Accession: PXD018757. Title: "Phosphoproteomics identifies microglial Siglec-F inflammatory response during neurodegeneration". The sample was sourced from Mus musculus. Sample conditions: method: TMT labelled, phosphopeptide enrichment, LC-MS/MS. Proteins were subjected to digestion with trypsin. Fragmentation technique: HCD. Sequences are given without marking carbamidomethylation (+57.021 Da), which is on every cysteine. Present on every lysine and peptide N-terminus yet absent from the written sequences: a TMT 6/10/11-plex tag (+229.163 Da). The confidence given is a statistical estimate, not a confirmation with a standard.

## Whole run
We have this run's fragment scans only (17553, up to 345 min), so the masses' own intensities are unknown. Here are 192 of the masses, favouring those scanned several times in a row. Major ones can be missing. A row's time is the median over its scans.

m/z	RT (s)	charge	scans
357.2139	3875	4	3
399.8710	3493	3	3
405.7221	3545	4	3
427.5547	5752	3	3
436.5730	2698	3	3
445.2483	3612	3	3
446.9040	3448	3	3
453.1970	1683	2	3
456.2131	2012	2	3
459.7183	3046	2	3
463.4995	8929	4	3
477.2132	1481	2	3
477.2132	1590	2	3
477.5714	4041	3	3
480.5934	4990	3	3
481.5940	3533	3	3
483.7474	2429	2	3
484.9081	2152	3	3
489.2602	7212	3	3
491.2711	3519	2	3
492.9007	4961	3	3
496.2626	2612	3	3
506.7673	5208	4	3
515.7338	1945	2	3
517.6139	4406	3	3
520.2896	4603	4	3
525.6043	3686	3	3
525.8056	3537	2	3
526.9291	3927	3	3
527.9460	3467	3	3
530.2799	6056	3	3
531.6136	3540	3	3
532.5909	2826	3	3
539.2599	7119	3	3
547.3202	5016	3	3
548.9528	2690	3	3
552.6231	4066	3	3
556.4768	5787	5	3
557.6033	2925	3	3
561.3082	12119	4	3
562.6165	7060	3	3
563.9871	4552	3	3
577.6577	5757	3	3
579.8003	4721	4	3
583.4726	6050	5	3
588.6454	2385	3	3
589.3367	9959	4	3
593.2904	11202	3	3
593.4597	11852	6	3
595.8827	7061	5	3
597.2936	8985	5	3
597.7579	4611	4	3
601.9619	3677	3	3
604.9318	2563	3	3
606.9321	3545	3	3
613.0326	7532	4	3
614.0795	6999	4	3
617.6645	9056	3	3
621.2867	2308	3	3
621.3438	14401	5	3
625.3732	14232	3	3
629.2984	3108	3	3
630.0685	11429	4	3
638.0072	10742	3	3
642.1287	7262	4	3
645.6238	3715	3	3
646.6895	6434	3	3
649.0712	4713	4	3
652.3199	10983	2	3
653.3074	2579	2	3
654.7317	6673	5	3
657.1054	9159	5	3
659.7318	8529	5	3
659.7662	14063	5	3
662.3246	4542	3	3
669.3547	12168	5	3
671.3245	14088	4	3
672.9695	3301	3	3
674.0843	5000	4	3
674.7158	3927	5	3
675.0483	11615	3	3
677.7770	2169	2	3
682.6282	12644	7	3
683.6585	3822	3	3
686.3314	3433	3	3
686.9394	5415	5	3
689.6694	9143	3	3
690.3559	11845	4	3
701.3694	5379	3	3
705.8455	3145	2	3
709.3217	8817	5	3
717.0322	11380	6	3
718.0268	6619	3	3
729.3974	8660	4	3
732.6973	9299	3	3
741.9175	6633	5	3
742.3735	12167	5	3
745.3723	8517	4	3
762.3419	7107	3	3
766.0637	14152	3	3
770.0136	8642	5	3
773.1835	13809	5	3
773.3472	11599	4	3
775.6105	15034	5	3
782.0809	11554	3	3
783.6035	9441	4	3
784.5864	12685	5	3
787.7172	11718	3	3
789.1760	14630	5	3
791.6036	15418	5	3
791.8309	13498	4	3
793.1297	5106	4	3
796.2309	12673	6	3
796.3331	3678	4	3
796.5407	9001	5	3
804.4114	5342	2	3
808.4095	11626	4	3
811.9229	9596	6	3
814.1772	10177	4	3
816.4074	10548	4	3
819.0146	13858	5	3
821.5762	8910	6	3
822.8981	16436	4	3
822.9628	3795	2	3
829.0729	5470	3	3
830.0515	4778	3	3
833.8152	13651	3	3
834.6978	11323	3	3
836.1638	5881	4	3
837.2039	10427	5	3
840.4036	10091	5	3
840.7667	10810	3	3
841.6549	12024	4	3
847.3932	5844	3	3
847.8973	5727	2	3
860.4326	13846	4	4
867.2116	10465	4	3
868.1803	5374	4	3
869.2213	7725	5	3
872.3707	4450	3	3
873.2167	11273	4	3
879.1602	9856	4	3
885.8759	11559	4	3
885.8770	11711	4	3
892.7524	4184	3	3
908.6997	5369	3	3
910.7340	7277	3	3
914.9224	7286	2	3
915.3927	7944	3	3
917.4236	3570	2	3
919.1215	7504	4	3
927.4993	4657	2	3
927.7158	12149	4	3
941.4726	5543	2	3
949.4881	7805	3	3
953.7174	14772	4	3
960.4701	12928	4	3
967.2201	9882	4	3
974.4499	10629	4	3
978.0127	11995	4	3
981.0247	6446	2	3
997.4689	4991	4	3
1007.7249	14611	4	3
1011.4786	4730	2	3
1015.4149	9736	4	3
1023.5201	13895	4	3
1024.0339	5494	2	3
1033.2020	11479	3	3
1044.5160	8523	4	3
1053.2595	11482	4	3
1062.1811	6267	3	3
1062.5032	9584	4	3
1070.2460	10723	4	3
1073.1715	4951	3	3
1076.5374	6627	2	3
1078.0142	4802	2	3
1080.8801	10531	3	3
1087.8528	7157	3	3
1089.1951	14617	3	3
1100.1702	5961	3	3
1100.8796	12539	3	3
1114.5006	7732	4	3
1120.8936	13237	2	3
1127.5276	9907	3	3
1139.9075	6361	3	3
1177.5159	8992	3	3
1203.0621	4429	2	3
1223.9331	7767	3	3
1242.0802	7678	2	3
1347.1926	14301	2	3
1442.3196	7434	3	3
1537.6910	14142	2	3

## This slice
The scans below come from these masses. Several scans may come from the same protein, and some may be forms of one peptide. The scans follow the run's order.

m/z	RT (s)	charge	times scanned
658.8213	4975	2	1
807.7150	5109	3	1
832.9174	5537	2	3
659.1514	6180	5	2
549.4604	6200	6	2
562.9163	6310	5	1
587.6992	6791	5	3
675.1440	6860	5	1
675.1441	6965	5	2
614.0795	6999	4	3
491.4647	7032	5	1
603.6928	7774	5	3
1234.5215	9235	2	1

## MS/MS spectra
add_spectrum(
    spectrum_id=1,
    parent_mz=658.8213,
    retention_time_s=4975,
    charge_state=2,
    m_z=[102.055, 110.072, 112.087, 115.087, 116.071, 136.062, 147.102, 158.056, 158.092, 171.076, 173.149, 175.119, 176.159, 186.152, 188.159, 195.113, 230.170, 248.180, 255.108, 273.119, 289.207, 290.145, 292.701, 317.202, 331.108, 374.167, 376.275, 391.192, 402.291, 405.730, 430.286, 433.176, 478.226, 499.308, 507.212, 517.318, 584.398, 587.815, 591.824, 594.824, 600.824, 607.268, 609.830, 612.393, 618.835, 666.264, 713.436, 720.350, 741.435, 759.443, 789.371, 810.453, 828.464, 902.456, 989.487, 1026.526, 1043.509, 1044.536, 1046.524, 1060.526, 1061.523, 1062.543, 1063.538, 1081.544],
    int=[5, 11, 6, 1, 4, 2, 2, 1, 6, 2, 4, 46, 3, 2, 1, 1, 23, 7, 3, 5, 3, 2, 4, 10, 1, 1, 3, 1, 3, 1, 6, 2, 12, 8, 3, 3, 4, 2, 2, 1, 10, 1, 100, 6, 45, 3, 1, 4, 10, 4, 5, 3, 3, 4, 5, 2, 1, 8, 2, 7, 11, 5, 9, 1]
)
Peaks accounted for:
imm(E): 102.055
imm(R-NH3): 112.087
y(1)-NH3+: 158.092
y(1)+: 175.119
tag ion: 230.170
y(2)-NH3+: 273.119
a(1)+: 289.207
y(2)+: 290.145
b(1)+: 317.202
y(3)-NH3+: 374.167
y(3)+: 391.192
a(2)+: 402.291
b(2)+: 430.286
y(4)+: 478.226
b(3)-H3PO4+: 499.308
y(5)+: 607.268
parent-H3PO4++: 609.830
b(4)-H3PO4+: 612.393
y(6)+: 720.350
b(5)-H3PO4+: 741.435
y(7)-H3PO4+: 789.371
b(6)-H3PO4+: 828.464
y(8)-H3PO4+: 902.456
b(8)-H3PO4+: 1044.536
Call: SLS[Phospho]LESTDR [firm]
Protein: Serine/threonine-protein kinase MRCK alpha (Cdc42bpa, Q3UU96)

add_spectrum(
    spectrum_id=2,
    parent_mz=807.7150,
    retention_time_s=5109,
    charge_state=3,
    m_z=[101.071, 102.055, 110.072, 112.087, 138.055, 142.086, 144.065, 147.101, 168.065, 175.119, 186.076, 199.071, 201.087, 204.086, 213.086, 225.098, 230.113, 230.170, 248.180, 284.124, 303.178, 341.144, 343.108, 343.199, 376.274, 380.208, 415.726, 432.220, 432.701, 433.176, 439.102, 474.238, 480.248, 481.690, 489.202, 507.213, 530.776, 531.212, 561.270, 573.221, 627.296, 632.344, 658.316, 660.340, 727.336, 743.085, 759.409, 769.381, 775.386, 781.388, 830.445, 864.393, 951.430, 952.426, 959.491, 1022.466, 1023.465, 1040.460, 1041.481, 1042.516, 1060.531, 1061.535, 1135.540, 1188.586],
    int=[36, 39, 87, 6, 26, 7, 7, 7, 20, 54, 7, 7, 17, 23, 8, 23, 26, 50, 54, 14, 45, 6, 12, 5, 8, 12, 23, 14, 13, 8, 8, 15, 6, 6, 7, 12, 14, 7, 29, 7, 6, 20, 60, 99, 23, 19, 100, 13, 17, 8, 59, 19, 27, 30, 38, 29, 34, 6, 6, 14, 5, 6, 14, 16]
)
Peaks accounted for:
imm(Q): 101.071
imm(E): 102.055
imm(H): 110.072
imm(R-NH3): 112.087
y(1)+: 175.119
int. AE: 201.087
int. SH: 225.098
int. TQ: 230.113
tag ion: 230.170
y(2)+: 303.178
int. TQL: 343.199
y(3)+: 432.220
y(7)-H3PO4++: 432.701
b(2)+: 474.238
y(7)++: 481.690
b(3)+: 561.270
a(4)+: 632.344
y(5)+: 658.316
b(4)+: 660.340
y(6)-H3PO4+: 727.336
b(5)+: 759.409
b(6)+: 830.445
y(7)-H3PO4+: 864.393
y(8)-H3PO4+: 951.430
y(8)-H3PO4+ isotope: 952.426
b(7)+: 959.491
y(9)-H3PO4+: 1022.466
y(9)-H3PO4+ isotope: 1023.465
b(8)-H2O+: 1042.516
b(8)+: 1060.531
b(8)+ isotope: 1061.535
y(10)-H3PO4+: 1135.540
b(9)+: 1188.586
Call: EDSVVAETQLASHS[Phospho]PEEQR [firm]
Protein: LIM domain only 7 (Lmo7, A0AAQ4VMW3)

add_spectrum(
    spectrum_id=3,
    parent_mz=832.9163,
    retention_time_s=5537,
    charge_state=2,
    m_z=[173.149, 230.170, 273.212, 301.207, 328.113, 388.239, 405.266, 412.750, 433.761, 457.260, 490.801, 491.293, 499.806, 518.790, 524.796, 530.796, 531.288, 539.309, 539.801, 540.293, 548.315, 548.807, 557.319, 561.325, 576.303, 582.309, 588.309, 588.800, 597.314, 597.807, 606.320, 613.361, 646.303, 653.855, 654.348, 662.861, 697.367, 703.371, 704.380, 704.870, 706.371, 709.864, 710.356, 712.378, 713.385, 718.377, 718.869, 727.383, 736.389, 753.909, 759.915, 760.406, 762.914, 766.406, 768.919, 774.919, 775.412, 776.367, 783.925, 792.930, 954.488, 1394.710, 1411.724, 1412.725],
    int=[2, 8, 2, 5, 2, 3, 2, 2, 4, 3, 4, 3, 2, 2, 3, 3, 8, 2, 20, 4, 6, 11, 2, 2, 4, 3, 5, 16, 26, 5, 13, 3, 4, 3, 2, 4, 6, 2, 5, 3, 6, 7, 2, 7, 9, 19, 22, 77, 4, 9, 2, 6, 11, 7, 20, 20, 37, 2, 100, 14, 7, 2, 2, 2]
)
Peaks accounted for:
tag ion: 230.170
a(1)+: 273.212
b(1)+: 301.207
int. PDD: 328.113
b(2)+: 388.239
b(6)-H3PO4++: 433.761
b(3)-H3PO4+: 457.260
b(8)-H3PO4++: 539.801
b(9)-H3PO4++: 597.314
b(4)-H3PO4+: 613.361
b(9)++: 646.303
b(10)-H3PO4++: 653.855
b(11)-H3PO4++: 718.377
parent-H3PO4++: 783.925
y(8)+: 954.488
Call: ASS[Phospho]RPRPDDLEI [good]
Protein: Gap junction alpha-1 protein (Gja1, P23242)

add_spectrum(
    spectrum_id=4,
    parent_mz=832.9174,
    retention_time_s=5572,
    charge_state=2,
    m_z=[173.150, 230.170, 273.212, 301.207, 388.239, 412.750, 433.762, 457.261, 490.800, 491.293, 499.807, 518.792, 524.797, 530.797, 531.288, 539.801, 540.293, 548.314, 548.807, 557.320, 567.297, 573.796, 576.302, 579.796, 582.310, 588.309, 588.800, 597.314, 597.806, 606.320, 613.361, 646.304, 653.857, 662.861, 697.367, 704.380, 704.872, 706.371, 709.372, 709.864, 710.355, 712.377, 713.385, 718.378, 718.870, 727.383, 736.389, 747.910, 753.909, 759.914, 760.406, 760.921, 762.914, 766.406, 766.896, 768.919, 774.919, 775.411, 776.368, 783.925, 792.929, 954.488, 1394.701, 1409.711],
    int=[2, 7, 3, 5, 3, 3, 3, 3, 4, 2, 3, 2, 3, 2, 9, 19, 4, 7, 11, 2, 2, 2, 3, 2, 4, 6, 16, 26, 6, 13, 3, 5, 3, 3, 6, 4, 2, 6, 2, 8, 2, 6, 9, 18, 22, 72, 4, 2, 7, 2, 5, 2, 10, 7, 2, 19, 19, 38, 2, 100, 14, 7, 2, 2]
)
Same precursor as scan 3. Recurring here: that scan's b(1)+, b(2)+, b(9)++ and y(8)+.
Peaks accounted for:
tag ion: 230.170
a(1)+: 273.212
b(1)+: 301.207
b(2)+: 388.239
b(6)-H3PO4++: 433.762
b(3)-H3PO4+: 457.261
b(8)-H3PO4++: 539.801
b(9)-H3PO4++: 597.314
b(4)-H3PO4+: 613.361
b(9)++: 646.304
b(10)-H3PO4++: 653.857
b(11)-H3PO4++: 718.378
parent-H3PO4++: 783.925
y(8)+: 954.488
Call: ASS[Phospho]RPRPDDLEI [good] / AS[Phospho]SRPRPDDLEI [speculative]
The peaks do not settle the modification site.
Protein: Gap junction alpha-1 protein (Gja1, P23242)

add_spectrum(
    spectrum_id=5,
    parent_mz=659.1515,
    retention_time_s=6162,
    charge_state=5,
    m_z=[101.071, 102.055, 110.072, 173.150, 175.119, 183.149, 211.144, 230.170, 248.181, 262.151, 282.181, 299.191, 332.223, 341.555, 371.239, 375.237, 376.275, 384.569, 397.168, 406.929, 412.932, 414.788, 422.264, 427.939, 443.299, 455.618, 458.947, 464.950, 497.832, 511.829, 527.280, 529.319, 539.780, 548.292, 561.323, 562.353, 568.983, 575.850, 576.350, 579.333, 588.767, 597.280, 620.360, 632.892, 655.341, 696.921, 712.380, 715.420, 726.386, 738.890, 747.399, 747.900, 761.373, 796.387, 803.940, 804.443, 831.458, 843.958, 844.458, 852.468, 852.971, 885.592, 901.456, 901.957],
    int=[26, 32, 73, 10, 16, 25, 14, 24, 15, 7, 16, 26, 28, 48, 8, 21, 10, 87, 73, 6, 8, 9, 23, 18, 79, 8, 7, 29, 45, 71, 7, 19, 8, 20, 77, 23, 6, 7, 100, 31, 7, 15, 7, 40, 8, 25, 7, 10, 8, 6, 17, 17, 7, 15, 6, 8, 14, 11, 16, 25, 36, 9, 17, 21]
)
Peaks accounted for:
imm(Q): 101.071
imm(E): 102.055
imm(H): 110.072
y(1)+: 175.119
int. PL-CO: 183.149
int. PL: 211.144
tag ion: 230.170
y(2)+: 262.151
int. PLA: 282.181
b(6)+++: 341.555
b(7)+++: 384.569
b(4)++: 414.788
b(8)+++: 422.264
b(5)++: 443.299
b(9)+++: 464.950
b(6)++: 511.829
b(7)++: 576.350
y(10)-H3PO4++: 597.280
b(8)++: 632.892
b(9)++: 696.921
y(14)-H3PO4++: 796.387
b(5)+: 885.592
y(16)-H3PO4++: 901.456
y(16)-H3PO4++ isotope: 901.957
Call: KVAAGHELQPLAIVDQRPSS[Phospho]RAS[Phospho]SR [speculative] / KVAAGHELQPLAIVDQRPS[Phospho]S[Phospho]RASSR [speculative] / KVAAGHELQPLAIVDQRPS[Phospho]SRAS[Phospho]SR [speculative] / KVAAGHELQPLAIVDQRPSS[Phospho]RASS[Phospho]R [speculative]
The peaks do not settle the modification site.
Protein: Gap junction alpha-1 protein (Gja1, P23242), if the peptide is right

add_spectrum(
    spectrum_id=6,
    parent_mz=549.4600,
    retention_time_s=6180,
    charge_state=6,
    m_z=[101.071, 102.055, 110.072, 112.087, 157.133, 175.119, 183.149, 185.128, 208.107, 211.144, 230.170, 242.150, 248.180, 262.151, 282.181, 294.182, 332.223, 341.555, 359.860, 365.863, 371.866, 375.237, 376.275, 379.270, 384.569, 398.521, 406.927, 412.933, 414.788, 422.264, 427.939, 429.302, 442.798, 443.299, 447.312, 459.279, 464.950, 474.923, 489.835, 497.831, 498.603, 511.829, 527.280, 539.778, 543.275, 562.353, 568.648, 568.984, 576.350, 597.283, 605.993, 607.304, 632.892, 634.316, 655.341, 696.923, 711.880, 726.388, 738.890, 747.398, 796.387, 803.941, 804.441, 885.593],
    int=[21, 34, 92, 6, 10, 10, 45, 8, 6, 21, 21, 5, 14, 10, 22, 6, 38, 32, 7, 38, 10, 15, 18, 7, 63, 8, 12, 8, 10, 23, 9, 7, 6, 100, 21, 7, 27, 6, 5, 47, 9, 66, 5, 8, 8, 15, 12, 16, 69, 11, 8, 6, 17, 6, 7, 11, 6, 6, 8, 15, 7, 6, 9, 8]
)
Peaks accounted for:
imm(Q): 101.071
imm(E): 102.055
imm(H): 110.072
imm(R-NH3): 112.087
int. LA-CO: 157.133
y(1)+: 175.119
int. PL-CO: 183.149
int. LA: 185.128
int. PL: 211.144
tag ion: 230.170
int. LQ: 242.150
y(2)+: 262.151
int. PLA: 282.181
b(6)+++: 341.555
b(3)++: 379.270
b(7)+++: 384.569
b(4)++: 414.788
b(8)+++: 422.264
b(5)++: 443.299
b(9)+++: 464.950
b(6)++: 511.829
b(7)++: 576.350
y(10)-H3PO4++: 597.283
b(8)++: 632.892
b(9)++: 696.923
y(14)-H3PO4++: 796.387
b(5)+: 885.593
Call: KVAAGHELQPLAIVDQRPSS[Phospho]RAS[Phospho]SR [speculative] / KVAAGHELQPLAIVDQRPS[Phospho]S[Phospho]RASSR [speculative] / KVAAGHELQPLAIVDQRPS[Phospho]SRAS[Phospho]SR [speculative] / KVAAGHELQPLAIVDQRPSS[Phospho]RASS[Phospho]R [speculative]
The peaks do not settle the modification site.
Protein: Gap junction alpha-1 protein (Gja1, P23242), if the peptide is right

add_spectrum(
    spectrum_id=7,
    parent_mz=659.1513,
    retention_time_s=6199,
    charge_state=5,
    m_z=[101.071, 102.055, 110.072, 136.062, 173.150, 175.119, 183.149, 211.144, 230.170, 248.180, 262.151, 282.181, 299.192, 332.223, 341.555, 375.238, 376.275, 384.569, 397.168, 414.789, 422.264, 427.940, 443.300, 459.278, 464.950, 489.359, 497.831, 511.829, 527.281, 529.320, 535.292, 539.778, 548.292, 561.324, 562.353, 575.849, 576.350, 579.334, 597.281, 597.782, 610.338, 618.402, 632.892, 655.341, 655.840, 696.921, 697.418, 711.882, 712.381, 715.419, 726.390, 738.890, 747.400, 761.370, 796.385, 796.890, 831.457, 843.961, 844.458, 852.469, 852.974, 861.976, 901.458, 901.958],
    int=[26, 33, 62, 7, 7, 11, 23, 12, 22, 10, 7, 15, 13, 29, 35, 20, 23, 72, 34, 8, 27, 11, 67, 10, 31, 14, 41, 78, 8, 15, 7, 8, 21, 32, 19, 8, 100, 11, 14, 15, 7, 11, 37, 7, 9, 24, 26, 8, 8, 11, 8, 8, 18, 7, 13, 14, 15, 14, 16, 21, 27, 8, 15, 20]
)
Peaks accounted for:
imm(Q): 101.071
imm(E): 102.055
imm(H): 110.072
y(1)+: 175.119
int. PL-CO: 183.149
int. PL: 211.144
tag ion: 230.170
y(2)+: 262.151
int. PLA: 282.181
b(6)+++: 341.555
b(7)+++: 384.569
b(4)++: 414.789
b(8)+++: 422.264
b(5)++: 443.300
b(9)+++: 464.950
b(6)++: 511.829
b(7)++: 576.350
y(10)-H3PO4++: 597.281
y(10)-H3PO4++ isotope: 597.782
b(8)++: 632.892
b(9)++: 696.921
b(9)++ isotope: 697.418
y(14)-H3PO4++: 796.385
y(14)-H3PO4++ isotope: 796.890
y(16)-H3PO4++: 901.458
y(16)-H3PO4++ isotope: 901.958
Call: KVAAGHELQPLAIVDQRPSS[Phospho]RAS[Phospho]SR [speculative] / KVAAGHELQPLAIVDQRPS[Phospho]S[Phospho]RASSR [speculative] / KVAAGHELQPLAIVDQRPS[Phospho]SRAS[Phospho]SR [speculative]
The peaks do not settle the modification site.
Protein: Gap junction alpha-1 protein (Gja1, P23242), if the peptide is right

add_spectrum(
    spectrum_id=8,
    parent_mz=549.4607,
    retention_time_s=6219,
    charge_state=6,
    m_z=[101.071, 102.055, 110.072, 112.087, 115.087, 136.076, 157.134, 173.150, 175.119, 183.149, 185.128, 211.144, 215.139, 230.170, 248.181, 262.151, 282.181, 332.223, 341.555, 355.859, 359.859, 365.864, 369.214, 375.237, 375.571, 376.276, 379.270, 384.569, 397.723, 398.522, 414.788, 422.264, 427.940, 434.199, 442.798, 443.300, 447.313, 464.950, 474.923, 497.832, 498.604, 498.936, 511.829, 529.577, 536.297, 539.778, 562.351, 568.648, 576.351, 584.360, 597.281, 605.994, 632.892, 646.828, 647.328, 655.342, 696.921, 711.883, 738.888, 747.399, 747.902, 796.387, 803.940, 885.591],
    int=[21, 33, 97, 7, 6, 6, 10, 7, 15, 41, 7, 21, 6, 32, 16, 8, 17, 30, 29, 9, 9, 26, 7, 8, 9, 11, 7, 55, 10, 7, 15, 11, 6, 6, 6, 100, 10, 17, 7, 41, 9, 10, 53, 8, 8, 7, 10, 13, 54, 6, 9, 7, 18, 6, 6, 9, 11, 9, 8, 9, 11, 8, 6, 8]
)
Peaks accounted for:
imm(Q): 101.071
imm(E): 102.055
imm(H): 110.072
imm(R-NH3): 112.087
int. LA-CO: 157.134
y(1)+: 175.119
int. PL-CO: 183.149
int. LA: 185.128
int. PL: 211.144
tag ion: 230.170
y(2)+: 262.151
int. PLA: 282.181
b(6)+++: 341.555
b(3)++: 379.270
b(7)+++: 384.569
b(4)++: 414.788
b(8)+++: 422.264
b(5)++: 443.300
b(9)+++: 464.950
b(6)++: 511.829
b(7)++: 576.351
y(10)-H3PO4++: 597.281
b(8)++: 632.892
b(9)++: 696.921
y(14)-H3PO4++: 796.387
b(5)+: 885.591
Call: KVAAGHELQPLAIVDQRPSS[Phospho]RAS[Phospho]SR [speculative] / KVAAGHELQPLAIVDQRPS[Phospho]S[Phospho]RASSR [speculative] / KVAAGHELQPLAIVDQRPS[Phospho]SRAS[Phospho]SR [speculative] / KVAAGHELQPLAIVDQRPSS[Phospho]RASS[Phospho]R [speculative]
The peaks do not settle the modification site.
Protein: Gap junction alpha-1 protein (Gja1, P23242), if the peptide is right

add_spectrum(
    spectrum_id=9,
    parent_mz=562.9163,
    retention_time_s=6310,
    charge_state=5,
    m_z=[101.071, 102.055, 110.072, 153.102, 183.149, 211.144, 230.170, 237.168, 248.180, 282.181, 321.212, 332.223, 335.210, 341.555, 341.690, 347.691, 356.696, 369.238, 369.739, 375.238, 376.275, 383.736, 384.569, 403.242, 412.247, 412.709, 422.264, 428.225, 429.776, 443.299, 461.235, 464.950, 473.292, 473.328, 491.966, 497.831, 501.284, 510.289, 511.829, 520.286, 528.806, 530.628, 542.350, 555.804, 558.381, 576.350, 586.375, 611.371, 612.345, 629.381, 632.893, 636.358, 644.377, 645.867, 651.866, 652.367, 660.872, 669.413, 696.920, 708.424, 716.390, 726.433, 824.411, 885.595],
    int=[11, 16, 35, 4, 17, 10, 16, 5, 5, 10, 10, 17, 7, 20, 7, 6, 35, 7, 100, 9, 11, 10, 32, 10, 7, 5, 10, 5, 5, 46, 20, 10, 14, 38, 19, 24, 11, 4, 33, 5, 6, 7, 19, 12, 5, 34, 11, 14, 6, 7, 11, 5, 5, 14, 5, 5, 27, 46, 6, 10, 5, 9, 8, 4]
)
Peaks accounted for:
imm(Q): 101.071
imm(E): 102.055
imm(H): 110.072
tag ion: 230.170
int. PLA: 282.181
b(6)+++: 341.555
y(6)-H3PO4++: 356.696
b(7)+++: 384.569
b(8)+++: 422.264
y(4)-H3PO4+: 428.225
b(5)++: 443.299
b(9)+++: 464.950
b(6)++: 511.829
y(9)-H3PO4++: 520.286
y(10)-H3PO4++: 555.804
b(7)++: 576.350
y(11)-H3PO4++: 612.345
b(8)++: 632.893
y(12)-H3PO4++: 660.872
b(9)++: 696.920
b(5)+: 885.595
Call: KVAAGHELQPLAIVDQRPS[Phospho]SR [tentative] / KVAAGHELQPLAIVDQRPSS[Phospho]R [tentative]
The peaks do not settle the modification site.
Protein: Gap junction alpha-1 protein (Gja1, P23242)

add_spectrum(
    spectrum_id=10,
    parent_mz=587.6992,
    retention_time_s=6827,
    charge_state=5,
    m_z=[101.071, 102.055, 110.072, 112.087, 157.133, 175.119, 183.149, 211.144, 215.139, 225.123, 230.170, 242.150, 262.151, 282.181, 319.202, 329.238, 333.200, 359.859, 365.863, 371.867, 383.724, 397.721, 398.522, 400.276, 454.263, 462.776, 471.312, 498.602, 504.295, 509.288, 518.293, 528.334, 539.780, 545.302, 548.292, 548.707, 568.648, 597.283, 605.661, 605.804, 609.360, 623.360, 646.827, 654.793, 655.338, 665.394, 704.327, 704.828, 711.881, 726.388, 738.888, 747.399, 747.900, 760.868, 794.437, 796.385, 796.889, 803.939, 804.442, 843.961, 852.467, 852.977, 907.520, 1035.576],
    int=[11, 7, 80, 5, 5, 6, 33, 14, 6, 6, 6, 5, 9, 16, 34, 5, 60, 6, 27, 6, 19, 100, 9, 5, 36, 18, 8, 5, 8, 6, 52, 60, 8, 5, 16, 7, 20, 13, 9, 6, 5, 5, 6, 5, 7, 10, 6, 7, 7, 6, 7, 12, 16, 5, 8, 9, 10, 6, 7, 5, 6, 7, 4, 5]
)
Peaks accounted for:
imm(Q): 101.071
imm(E): 102.055
imm(H): 110.072
imm(R-NH3): 112.087
y(1)+: 175.119
int. PL-CO: 183.149
int. PL: 211.144
tag ion: 230.170
int. LQ: 242.150
y(2)+: 262.151
int. PLA: 282.181
b(1)+: 329.238
b(5)++: 333.200
b(6)++: 397.721
b(2)+: 400.276
b(7)++: 454.263
b(3)+: 471.312
b(8)-H2O++: 509.288
b(8)++: 518.293
b(4)+: 528.334
y(10)-H3PO4++: 597.283
int. PLAIVD: 609.360
b(10)++: 623.360
y(11)-H3PO4++: 654.793
b(5)+: 665.394
y(12)-H3PO4++: 704.327
y(12)-H3PO4++ isotope: 704.828
y(13)-H3PO4++: 760.868
b(6)+: 794.437
y(14)-H3PO4++: 796.385
y(14)-H3PO4++ isotope: 796.889
b(7)+: 907.520
b(8)+: 1035.576
Call: VAAGHELQPLAIVDQRPSS[Phospho]RAS[Phospho]SR [speculative] / VAAGHELQPLAIVDQRPS[Phospho]SRAS[Phospho]SR [speculative] / VAAGHELQPLAIVDQRPS[Phospho]S[Phospho]RASSR [speculative] / VAAGHELQPLAIVDQRPSS[Phospho]RASS[Phospho]R [speculative]
The peaks do not settle the modification site.
Protein: Gap junction alpha-1 protein (Gja1, P23242)

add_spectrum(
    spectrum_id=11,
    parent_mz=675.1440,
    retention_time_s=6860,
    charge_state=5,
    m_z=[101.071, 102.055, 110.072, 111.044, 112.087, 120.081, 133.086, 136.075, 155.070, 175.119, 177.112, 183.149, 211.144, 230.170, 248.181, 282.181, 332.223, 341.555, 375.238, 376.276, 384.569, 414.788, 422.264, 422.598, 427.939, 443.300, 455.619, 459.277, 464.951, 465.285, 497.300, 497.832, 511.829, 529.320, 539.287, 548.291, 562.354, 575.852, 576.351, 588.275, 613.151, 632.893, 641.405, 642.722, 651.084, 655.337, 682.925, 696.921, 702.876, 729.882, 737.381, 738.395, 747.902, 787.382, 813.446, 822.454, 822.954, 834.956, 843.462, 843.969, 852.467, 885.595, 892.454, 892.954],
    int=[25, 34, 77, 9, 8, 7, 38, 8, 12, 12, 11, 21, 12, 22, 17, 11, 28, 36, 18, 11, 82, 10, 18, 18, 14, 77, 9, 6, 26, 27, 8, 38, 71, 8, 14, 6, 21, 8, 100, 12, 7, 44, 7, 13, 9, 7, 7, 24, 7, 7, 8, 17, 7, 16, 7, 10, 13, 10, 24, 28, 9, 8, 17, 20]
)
Peaks accounted for:
imm(Q): 101.071
imm(E): 102.055
imm(H): 110.072
imm(R-NH3): 112.087
y(1)+: 175.119
int. PL-CO: 183.149
int. PL: 211.144
tag ion: 230.170
int. PLA: 282.181
b(6)+++: 341.555
b(7)+++: 384.569
b(4)++: 414.788
b(8)+++: 422.264
b(8)+++ isotope: 422.598
b(5)++: 443.300
b(9)+++: 464.951
b(9)+++ isotope: 465.285
b(10)+++: 497.300
b(6)++: 511.829
b(7)++: 576.351
b(8)++: 632.893
b(9)++: 696.921
b(5)+: 885.595
Call: KVAAGHELQPLAIVDQRPS[Phospho]S[Phospho]RASS[Phospho]R [speculative] / KVAAGHELQPLAIVDQRPSS[Phospho]RAS[Phospho]S[Phospho]R [speculative] / KVAAGHELQPLAIVDQRPS[Phospho]SRAS[Phospho]S[Phospho]R [speculative] / KVAAGHELQPLAIVDQRPS[Phospho]S[Phospho]RAS[Phospho]SR [speculative]
The peaks do not settle the modification site.
Protein: Gap junction alpha-1 protein (Gja1, P23242), if the peptide is right

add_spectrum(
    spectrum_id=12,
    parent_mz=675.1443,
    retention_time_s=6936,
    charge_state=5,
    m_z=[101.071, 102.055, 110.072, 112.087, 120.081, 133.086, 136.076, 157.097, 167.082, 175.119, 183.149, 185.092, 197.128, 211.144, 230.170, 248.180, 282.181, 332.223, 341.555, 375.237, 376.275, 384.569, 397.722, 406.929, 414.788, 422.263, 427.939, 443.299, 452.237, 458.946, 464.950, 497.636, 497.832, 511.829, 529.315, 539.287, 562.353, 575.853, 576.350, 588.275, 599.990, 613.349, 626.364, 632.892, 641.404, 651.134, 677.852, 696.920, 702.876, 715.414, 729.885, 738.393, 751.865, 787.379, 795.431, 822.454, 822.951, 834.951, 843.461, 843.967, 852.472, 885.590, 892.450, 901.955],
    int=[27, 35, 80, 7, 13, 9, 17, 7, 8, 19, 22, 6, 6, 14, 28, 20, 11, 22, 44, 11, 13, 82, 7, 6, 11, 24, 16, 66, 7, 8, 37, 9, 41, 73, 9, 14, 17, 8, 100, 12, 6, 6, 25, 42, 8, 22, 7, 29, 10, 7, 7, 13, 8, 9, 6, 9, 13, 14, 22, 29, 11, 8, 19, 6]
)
Peaks accounted for:
imm(Q): 101.071
imm(E): 102.055
imm(H): 110.072
imm(R-NH3): 112.087
y(1)+: 175.119
int. PL-CO: 183.149
int. PL: 211.144
tag ion: 230.170
int. PLA: 282.181
b(6)+++: 341.555
b(7)+++: 384.569
b(4)++: 414.788
b(8)+++: 422.263
b(5)++: 443.299
b(9)+++: 464.950
b(6)++: 511.829
b(7)++: 576.350
b(8)++: 632.892
b(9)++: 696.920
b(5)+: 885.590
Call: KVAAGHELQPLAIVDQRPS[Phospho]S[Phospho]RASS[Phospho]R [speculative] / KVAAGHELQPLAIVDQRPSS[Phospho]RAS[Phospho]S[Phospho]R [speculative] / KVAAGHELQPLAIVDQRPS[Phospho]SRAS[Phospho]S[Phospho]R [speculative] / KVAAGHELQPLAIVDQRPS[Phospho]S[Phospho]RAS[Phospho]SR [speculative]
The peaks do not settle the modification site.
Protein: Gap junction alpha-1 protein (Gja1, P23242), if the peptide is right

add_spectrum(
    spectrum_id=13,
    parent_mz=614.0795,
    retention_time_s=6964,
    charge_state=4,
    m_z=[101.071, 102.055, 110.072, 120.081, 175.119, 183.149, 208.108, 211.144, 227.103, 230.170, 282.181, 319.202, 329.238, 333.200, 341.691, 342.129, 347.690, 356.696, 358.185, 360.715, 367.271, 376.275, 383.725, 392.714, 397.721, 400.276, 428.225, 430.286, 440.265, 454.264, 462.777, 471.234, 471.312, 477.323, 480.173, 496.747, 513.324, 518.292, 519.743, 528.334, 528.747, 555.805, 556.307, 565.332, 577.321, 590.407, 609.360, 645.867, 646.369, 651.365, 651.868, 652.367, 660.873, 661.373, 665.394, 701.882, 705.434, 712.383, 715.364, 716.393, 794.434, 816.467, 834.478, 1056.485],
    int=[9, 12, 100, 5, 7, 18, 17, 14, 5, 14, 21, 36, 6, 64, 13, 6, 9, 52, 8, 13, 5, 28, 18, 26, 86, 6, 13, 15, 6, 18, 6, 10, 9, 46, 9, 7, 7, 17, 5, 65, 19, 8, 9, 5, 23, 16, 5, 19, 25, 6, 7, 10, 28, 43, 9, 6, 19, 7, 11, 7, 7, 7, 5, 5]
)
Peaks accounted for:
imm(Q): 101.071
imm(E): 102.055
imm(H): 110.072
y(1)+: 175.119
int. PL-CO: 183.149
int. PL: 211.144
tag ion: 230.170
int. PLA: 282.181
b(1)+: 329.238
b(5)++: 333.200
y(6)-H3PO4++: 356.696
b(6)++: 397.721
b(2)+: 400.276
y(4)-H3PO4+: 428.225
b(7)++: 454.264
b(3)+: 471.312
b(8)++: 518.292
b(4)+: 528.334
y(10)-H3PO4++: 555.805
y(10)-H3PO4++ isotope: 556.307
int. PLAIVD: 609.360
y(12)-H3PO4++: 660.873
y(12)-H3PO4++ isotope: 661.373
b(5)+: 665.394
y(6)-H3PO4+: 712.383
b(6)+: 794.434
Call: VAAGHELQPLAIVDQRPS[Phospho]SR [tentative] / VAAGHELQPLAIVDQRPSS[Phospho]R [tentative]
The peaks do not settle the modification site.
Protein: Gap junction alpha-1 protein (Gja1, P23242)

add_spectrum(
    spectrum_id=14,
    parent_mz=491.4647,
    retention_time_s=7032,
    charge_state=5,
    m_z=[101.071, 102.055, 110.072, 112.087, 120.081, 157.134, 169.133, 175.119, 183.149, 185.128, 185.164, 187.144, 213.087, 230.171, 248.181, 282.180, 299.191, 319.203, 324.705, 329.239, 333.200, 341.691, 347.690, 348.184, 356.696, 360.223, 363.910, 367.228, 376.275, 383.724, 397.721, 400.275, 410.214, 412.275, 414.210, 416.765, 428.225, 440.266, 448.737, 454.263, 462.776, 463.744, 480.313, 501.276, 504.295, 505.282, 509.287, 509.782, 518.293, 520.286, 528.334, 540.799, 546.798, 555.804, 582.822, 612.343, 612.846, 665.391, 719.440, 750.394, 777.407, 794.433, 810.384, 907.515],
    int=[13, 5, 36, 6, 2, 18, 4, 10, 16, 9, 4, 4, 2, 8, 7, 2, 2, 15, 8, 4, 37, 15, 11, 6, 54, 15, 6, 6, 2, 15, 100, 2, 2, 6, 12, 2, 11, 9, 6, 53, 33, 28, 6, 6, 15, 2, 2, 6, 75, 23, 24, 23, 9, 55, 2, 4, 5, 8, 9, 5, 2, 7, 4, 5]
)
Peaks accounted for:
imm(Q): 101.071
imm(E): 102.055
imm(H): 110.072
imm(R-NH3): 112.087
int. LA-CO: 157.134
y(1)+: 175.119
int. LA: 185.128
tag ion: 230.171
int. PLA: 282.180
b(1)+: 329.239
b(5)++: 333.200
y(6)-H3PO4++: 356.696
b(6)++: 397.721
b(2)+: 400.275
y(7)-H3PO4++: 414.210
y(4)-H3PO4+: 428.225
b(7)++: 454.263
y(8)-H3PO4++: 463.744
b(8)-H2O++: 509.287
b(8)-NH3++: 509.782
b(8)++: 518.293
y(9)-H3PO4++: 520.286
b(4)+: 528.334
y(10)-H3PO4++: 555.804
y(11)-H3PO4++: 612.343
y(11)-H3PO4++ isotope: 612.846
b(5)+: 665.391
b(6)+: 794.433
b(7)+: 907.515
Call: VAAGHELQPLAIVDQRPS[Phospho]SR [tentative] / VAAGHELQPLAIVDQRPSS[Phospho]R [tentative]
The peaks do not settle the modification site.
Protein: Gap junction alpha-1 protein (Gja1, P23242)

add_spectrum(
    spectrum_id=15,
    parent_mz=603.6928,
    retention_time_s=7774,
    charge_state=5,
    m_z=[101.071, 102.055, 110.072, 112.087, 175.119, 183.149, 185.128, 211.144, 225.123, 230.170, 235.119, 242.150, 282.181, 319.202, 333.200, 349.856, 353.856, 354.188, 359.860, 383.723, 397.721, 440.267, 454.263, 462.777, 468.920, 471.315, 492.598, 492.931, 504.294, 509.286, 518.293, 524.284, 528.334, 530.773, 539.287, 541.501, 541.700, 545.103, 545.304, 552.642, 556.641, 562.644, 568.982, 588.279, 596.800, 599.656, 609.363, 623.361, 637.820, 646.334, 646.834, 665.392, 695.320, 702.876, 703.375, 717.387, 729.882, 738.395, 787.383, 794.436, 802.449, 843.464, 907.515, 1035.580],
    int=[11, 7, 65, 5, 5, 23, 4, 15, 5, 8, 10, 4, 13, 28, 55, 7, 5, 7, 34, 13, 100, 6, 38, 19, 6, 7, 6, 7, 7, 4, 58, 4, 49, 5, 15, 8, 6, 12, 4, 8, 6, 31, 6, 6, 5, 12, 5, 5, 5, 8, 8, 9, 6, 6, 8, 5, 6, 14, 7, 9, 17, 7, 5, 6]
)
Peaks accounted for:
imm(Q): 101.071
imm(E): 102.055
imm(H): 110.072
imm(R-NH3): 112.087
y(1)+: 175.119
int. PL-CO: 183.149
int. LA: 185.128
int. PL: 211.144
tag ion: 230.170
int. LQ: 242.150
int. PLA: 282.181
b(5)++: 333.200
b(6)++: 397.721
b(7)++: 454.263
b(3)+: 471.315
b(8)-H2O++: 509.286
b(8)++: 518.293
b(4)+: 528.334
int. PLAIVD: 609.363
b(10)++: 623.361
b(5)+: 665.392
b(6)+: 794.436
b(7)+: 907.515
b(8)+: 1035.580
Call: VAAGHELQPLAIVDQRPSS[Phospho]RAS[Phospho]S[Phospho]R [speculative] / VAAGHELQPLAIVDQRPS[Phospho]S[Phospho]RASS[Phospho]R [speculative] / VAAGHELQPLAIVDQRPS[Phospho]SRAS[Phospho]S[Phospho]R [speculative] / VAAGHELQPLAIVDQRPS[Phospho]S[Phospho]RAS[Phospho]SR [speculative]
The peaks do not settle the modification site.
Protein: Gap junction alpha-1 protein (Gja1, P23242)

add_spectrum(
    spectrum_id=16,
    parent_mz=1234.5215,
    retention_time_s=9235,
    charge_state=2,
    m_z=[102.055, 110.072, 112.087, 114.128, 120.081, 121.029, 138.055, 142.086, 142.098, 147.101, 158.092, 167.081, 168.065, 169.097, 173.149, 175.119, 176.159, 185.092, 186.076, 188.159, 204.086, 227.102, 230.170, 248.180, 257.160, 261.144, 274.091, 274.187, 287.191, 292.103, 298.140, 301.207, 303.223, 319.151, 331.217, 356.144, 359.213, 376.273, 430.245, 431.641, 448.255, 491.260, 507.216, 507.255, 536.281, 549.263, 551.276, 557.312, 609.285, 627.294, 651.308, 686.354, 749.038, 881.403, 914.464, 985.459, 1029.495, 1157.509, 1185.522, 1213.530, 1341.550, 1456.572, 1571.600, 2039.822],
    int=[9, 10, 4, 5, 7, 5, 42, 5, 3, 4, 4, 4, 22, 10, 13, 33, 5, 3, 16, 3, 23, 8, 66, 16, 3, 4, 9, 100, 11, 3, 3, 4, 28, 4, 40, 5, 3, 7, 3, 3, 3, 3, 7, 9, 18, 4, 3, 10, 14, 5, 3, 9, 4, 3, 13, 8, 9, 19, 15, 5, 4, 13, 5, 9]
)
Peaks accounted for:
imm(E): 102.055
imm(R-NH3): 112.087
imm(F): 120.081
y(1)-NH3+: 158.092
y(1)+: 175.119
int. PE: 227.102
tag ion: 230.170
y(2)-NH3+: 257.160
y(2)+: 274.187
a(1)+: 303.223
b(1)+: 331.217
int. PEE: 356.144
y(4)+: 536.281
b(3)+: 557.312
y(5)+: 651.308
b(4)+: 686.354
y(7)+: 881.403
b(6)+: 914.464
b(7)+: 1029.495
y(9)+: 1157.509
parent-H3PO4++: 1185.522
b(9)-H3PO4+: 1213.530
y(11)-H3PO4+: 1341.550
y(12)-H3PO4+: 1456.572
y(13)-H3PO4+: 1571.600
y(17)-H3PO4+: 2039.822
Call: TPEELDDS[Phospho]DFETEDFDVR [firm]
Protein: Catenin alpha-1 (Ctnna1, P26231)

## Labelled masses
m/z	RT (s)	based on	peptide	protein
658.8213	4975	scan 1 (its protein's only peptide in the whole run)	SLS[Phospho]LESTDR	Cdc42bpa (rests on one peptide)
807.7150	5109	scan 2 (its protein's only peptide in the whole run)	EDSVVAETQLASHS[Phospho]PEEQR	Lmo7 (rests on one peptide)
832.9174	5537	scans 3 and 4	ASS[Phospho]RPRPDDLEI	Gja1
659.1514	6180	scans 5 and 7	KVAAGHELQPLAIVDQRPSS[Phospho]RAS[Phospho]SR (only a guess)	Gja1, if the peptide is right
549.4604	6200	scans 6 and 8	KVAAGHELQPLAIVDQRPSS[Phospho]RAS[Phospho]SR (only a guess)	Gja1, if the peptide is right
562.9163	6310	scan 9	KVAAGHELQPLAIVDQRPS[Phospho]SR (site uncertain)	Gja1
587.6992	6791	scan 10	VAAGHELQPLAIVDQRPSS[Phospho]RAS[Phospho]SR (site uncertain)	Gja1
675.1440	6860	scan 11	KVAAGHELQPLAIVDQRPS[Phospho]S[Phospho]RASS[Phospho]R (only a guess)	Gja1, if the peptide is right
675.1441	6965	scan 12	KVAAGHELQPLAIVDQRPS[Phospho]S[Phospho]RASS[Phospho]R (only a guess)	Gja1, if the peptide is right
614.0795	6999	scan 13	VAAGHELQPLAIVDQRPS[Phospho]SR (site uncertain)	Gja1
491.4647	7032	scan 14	VAAGHELQPLAIVDQRPS[Phospho]SR (site uncertain)	Gja1
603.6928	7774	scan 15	VAAGHELQPLAIVDQRPSS[Phospho]RAS[Phospho]S[Phospho]R (site uncertain)	Gja1
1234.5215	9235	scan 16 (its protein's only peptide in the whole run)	TPEELDDS[Phospho]DFETEDFDVR	Ctnna1 (rests on one peptide)

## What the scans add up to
- Scans 3, 4, 9, 10, 13, 14 and 15: 4 peptides of Gap junction alpha-1 protein (Gja1, P23242). These scans cover residues 346-382 of its 382 residues. Scans 5, 6, 7, 8, 11 and 12 may belong here too.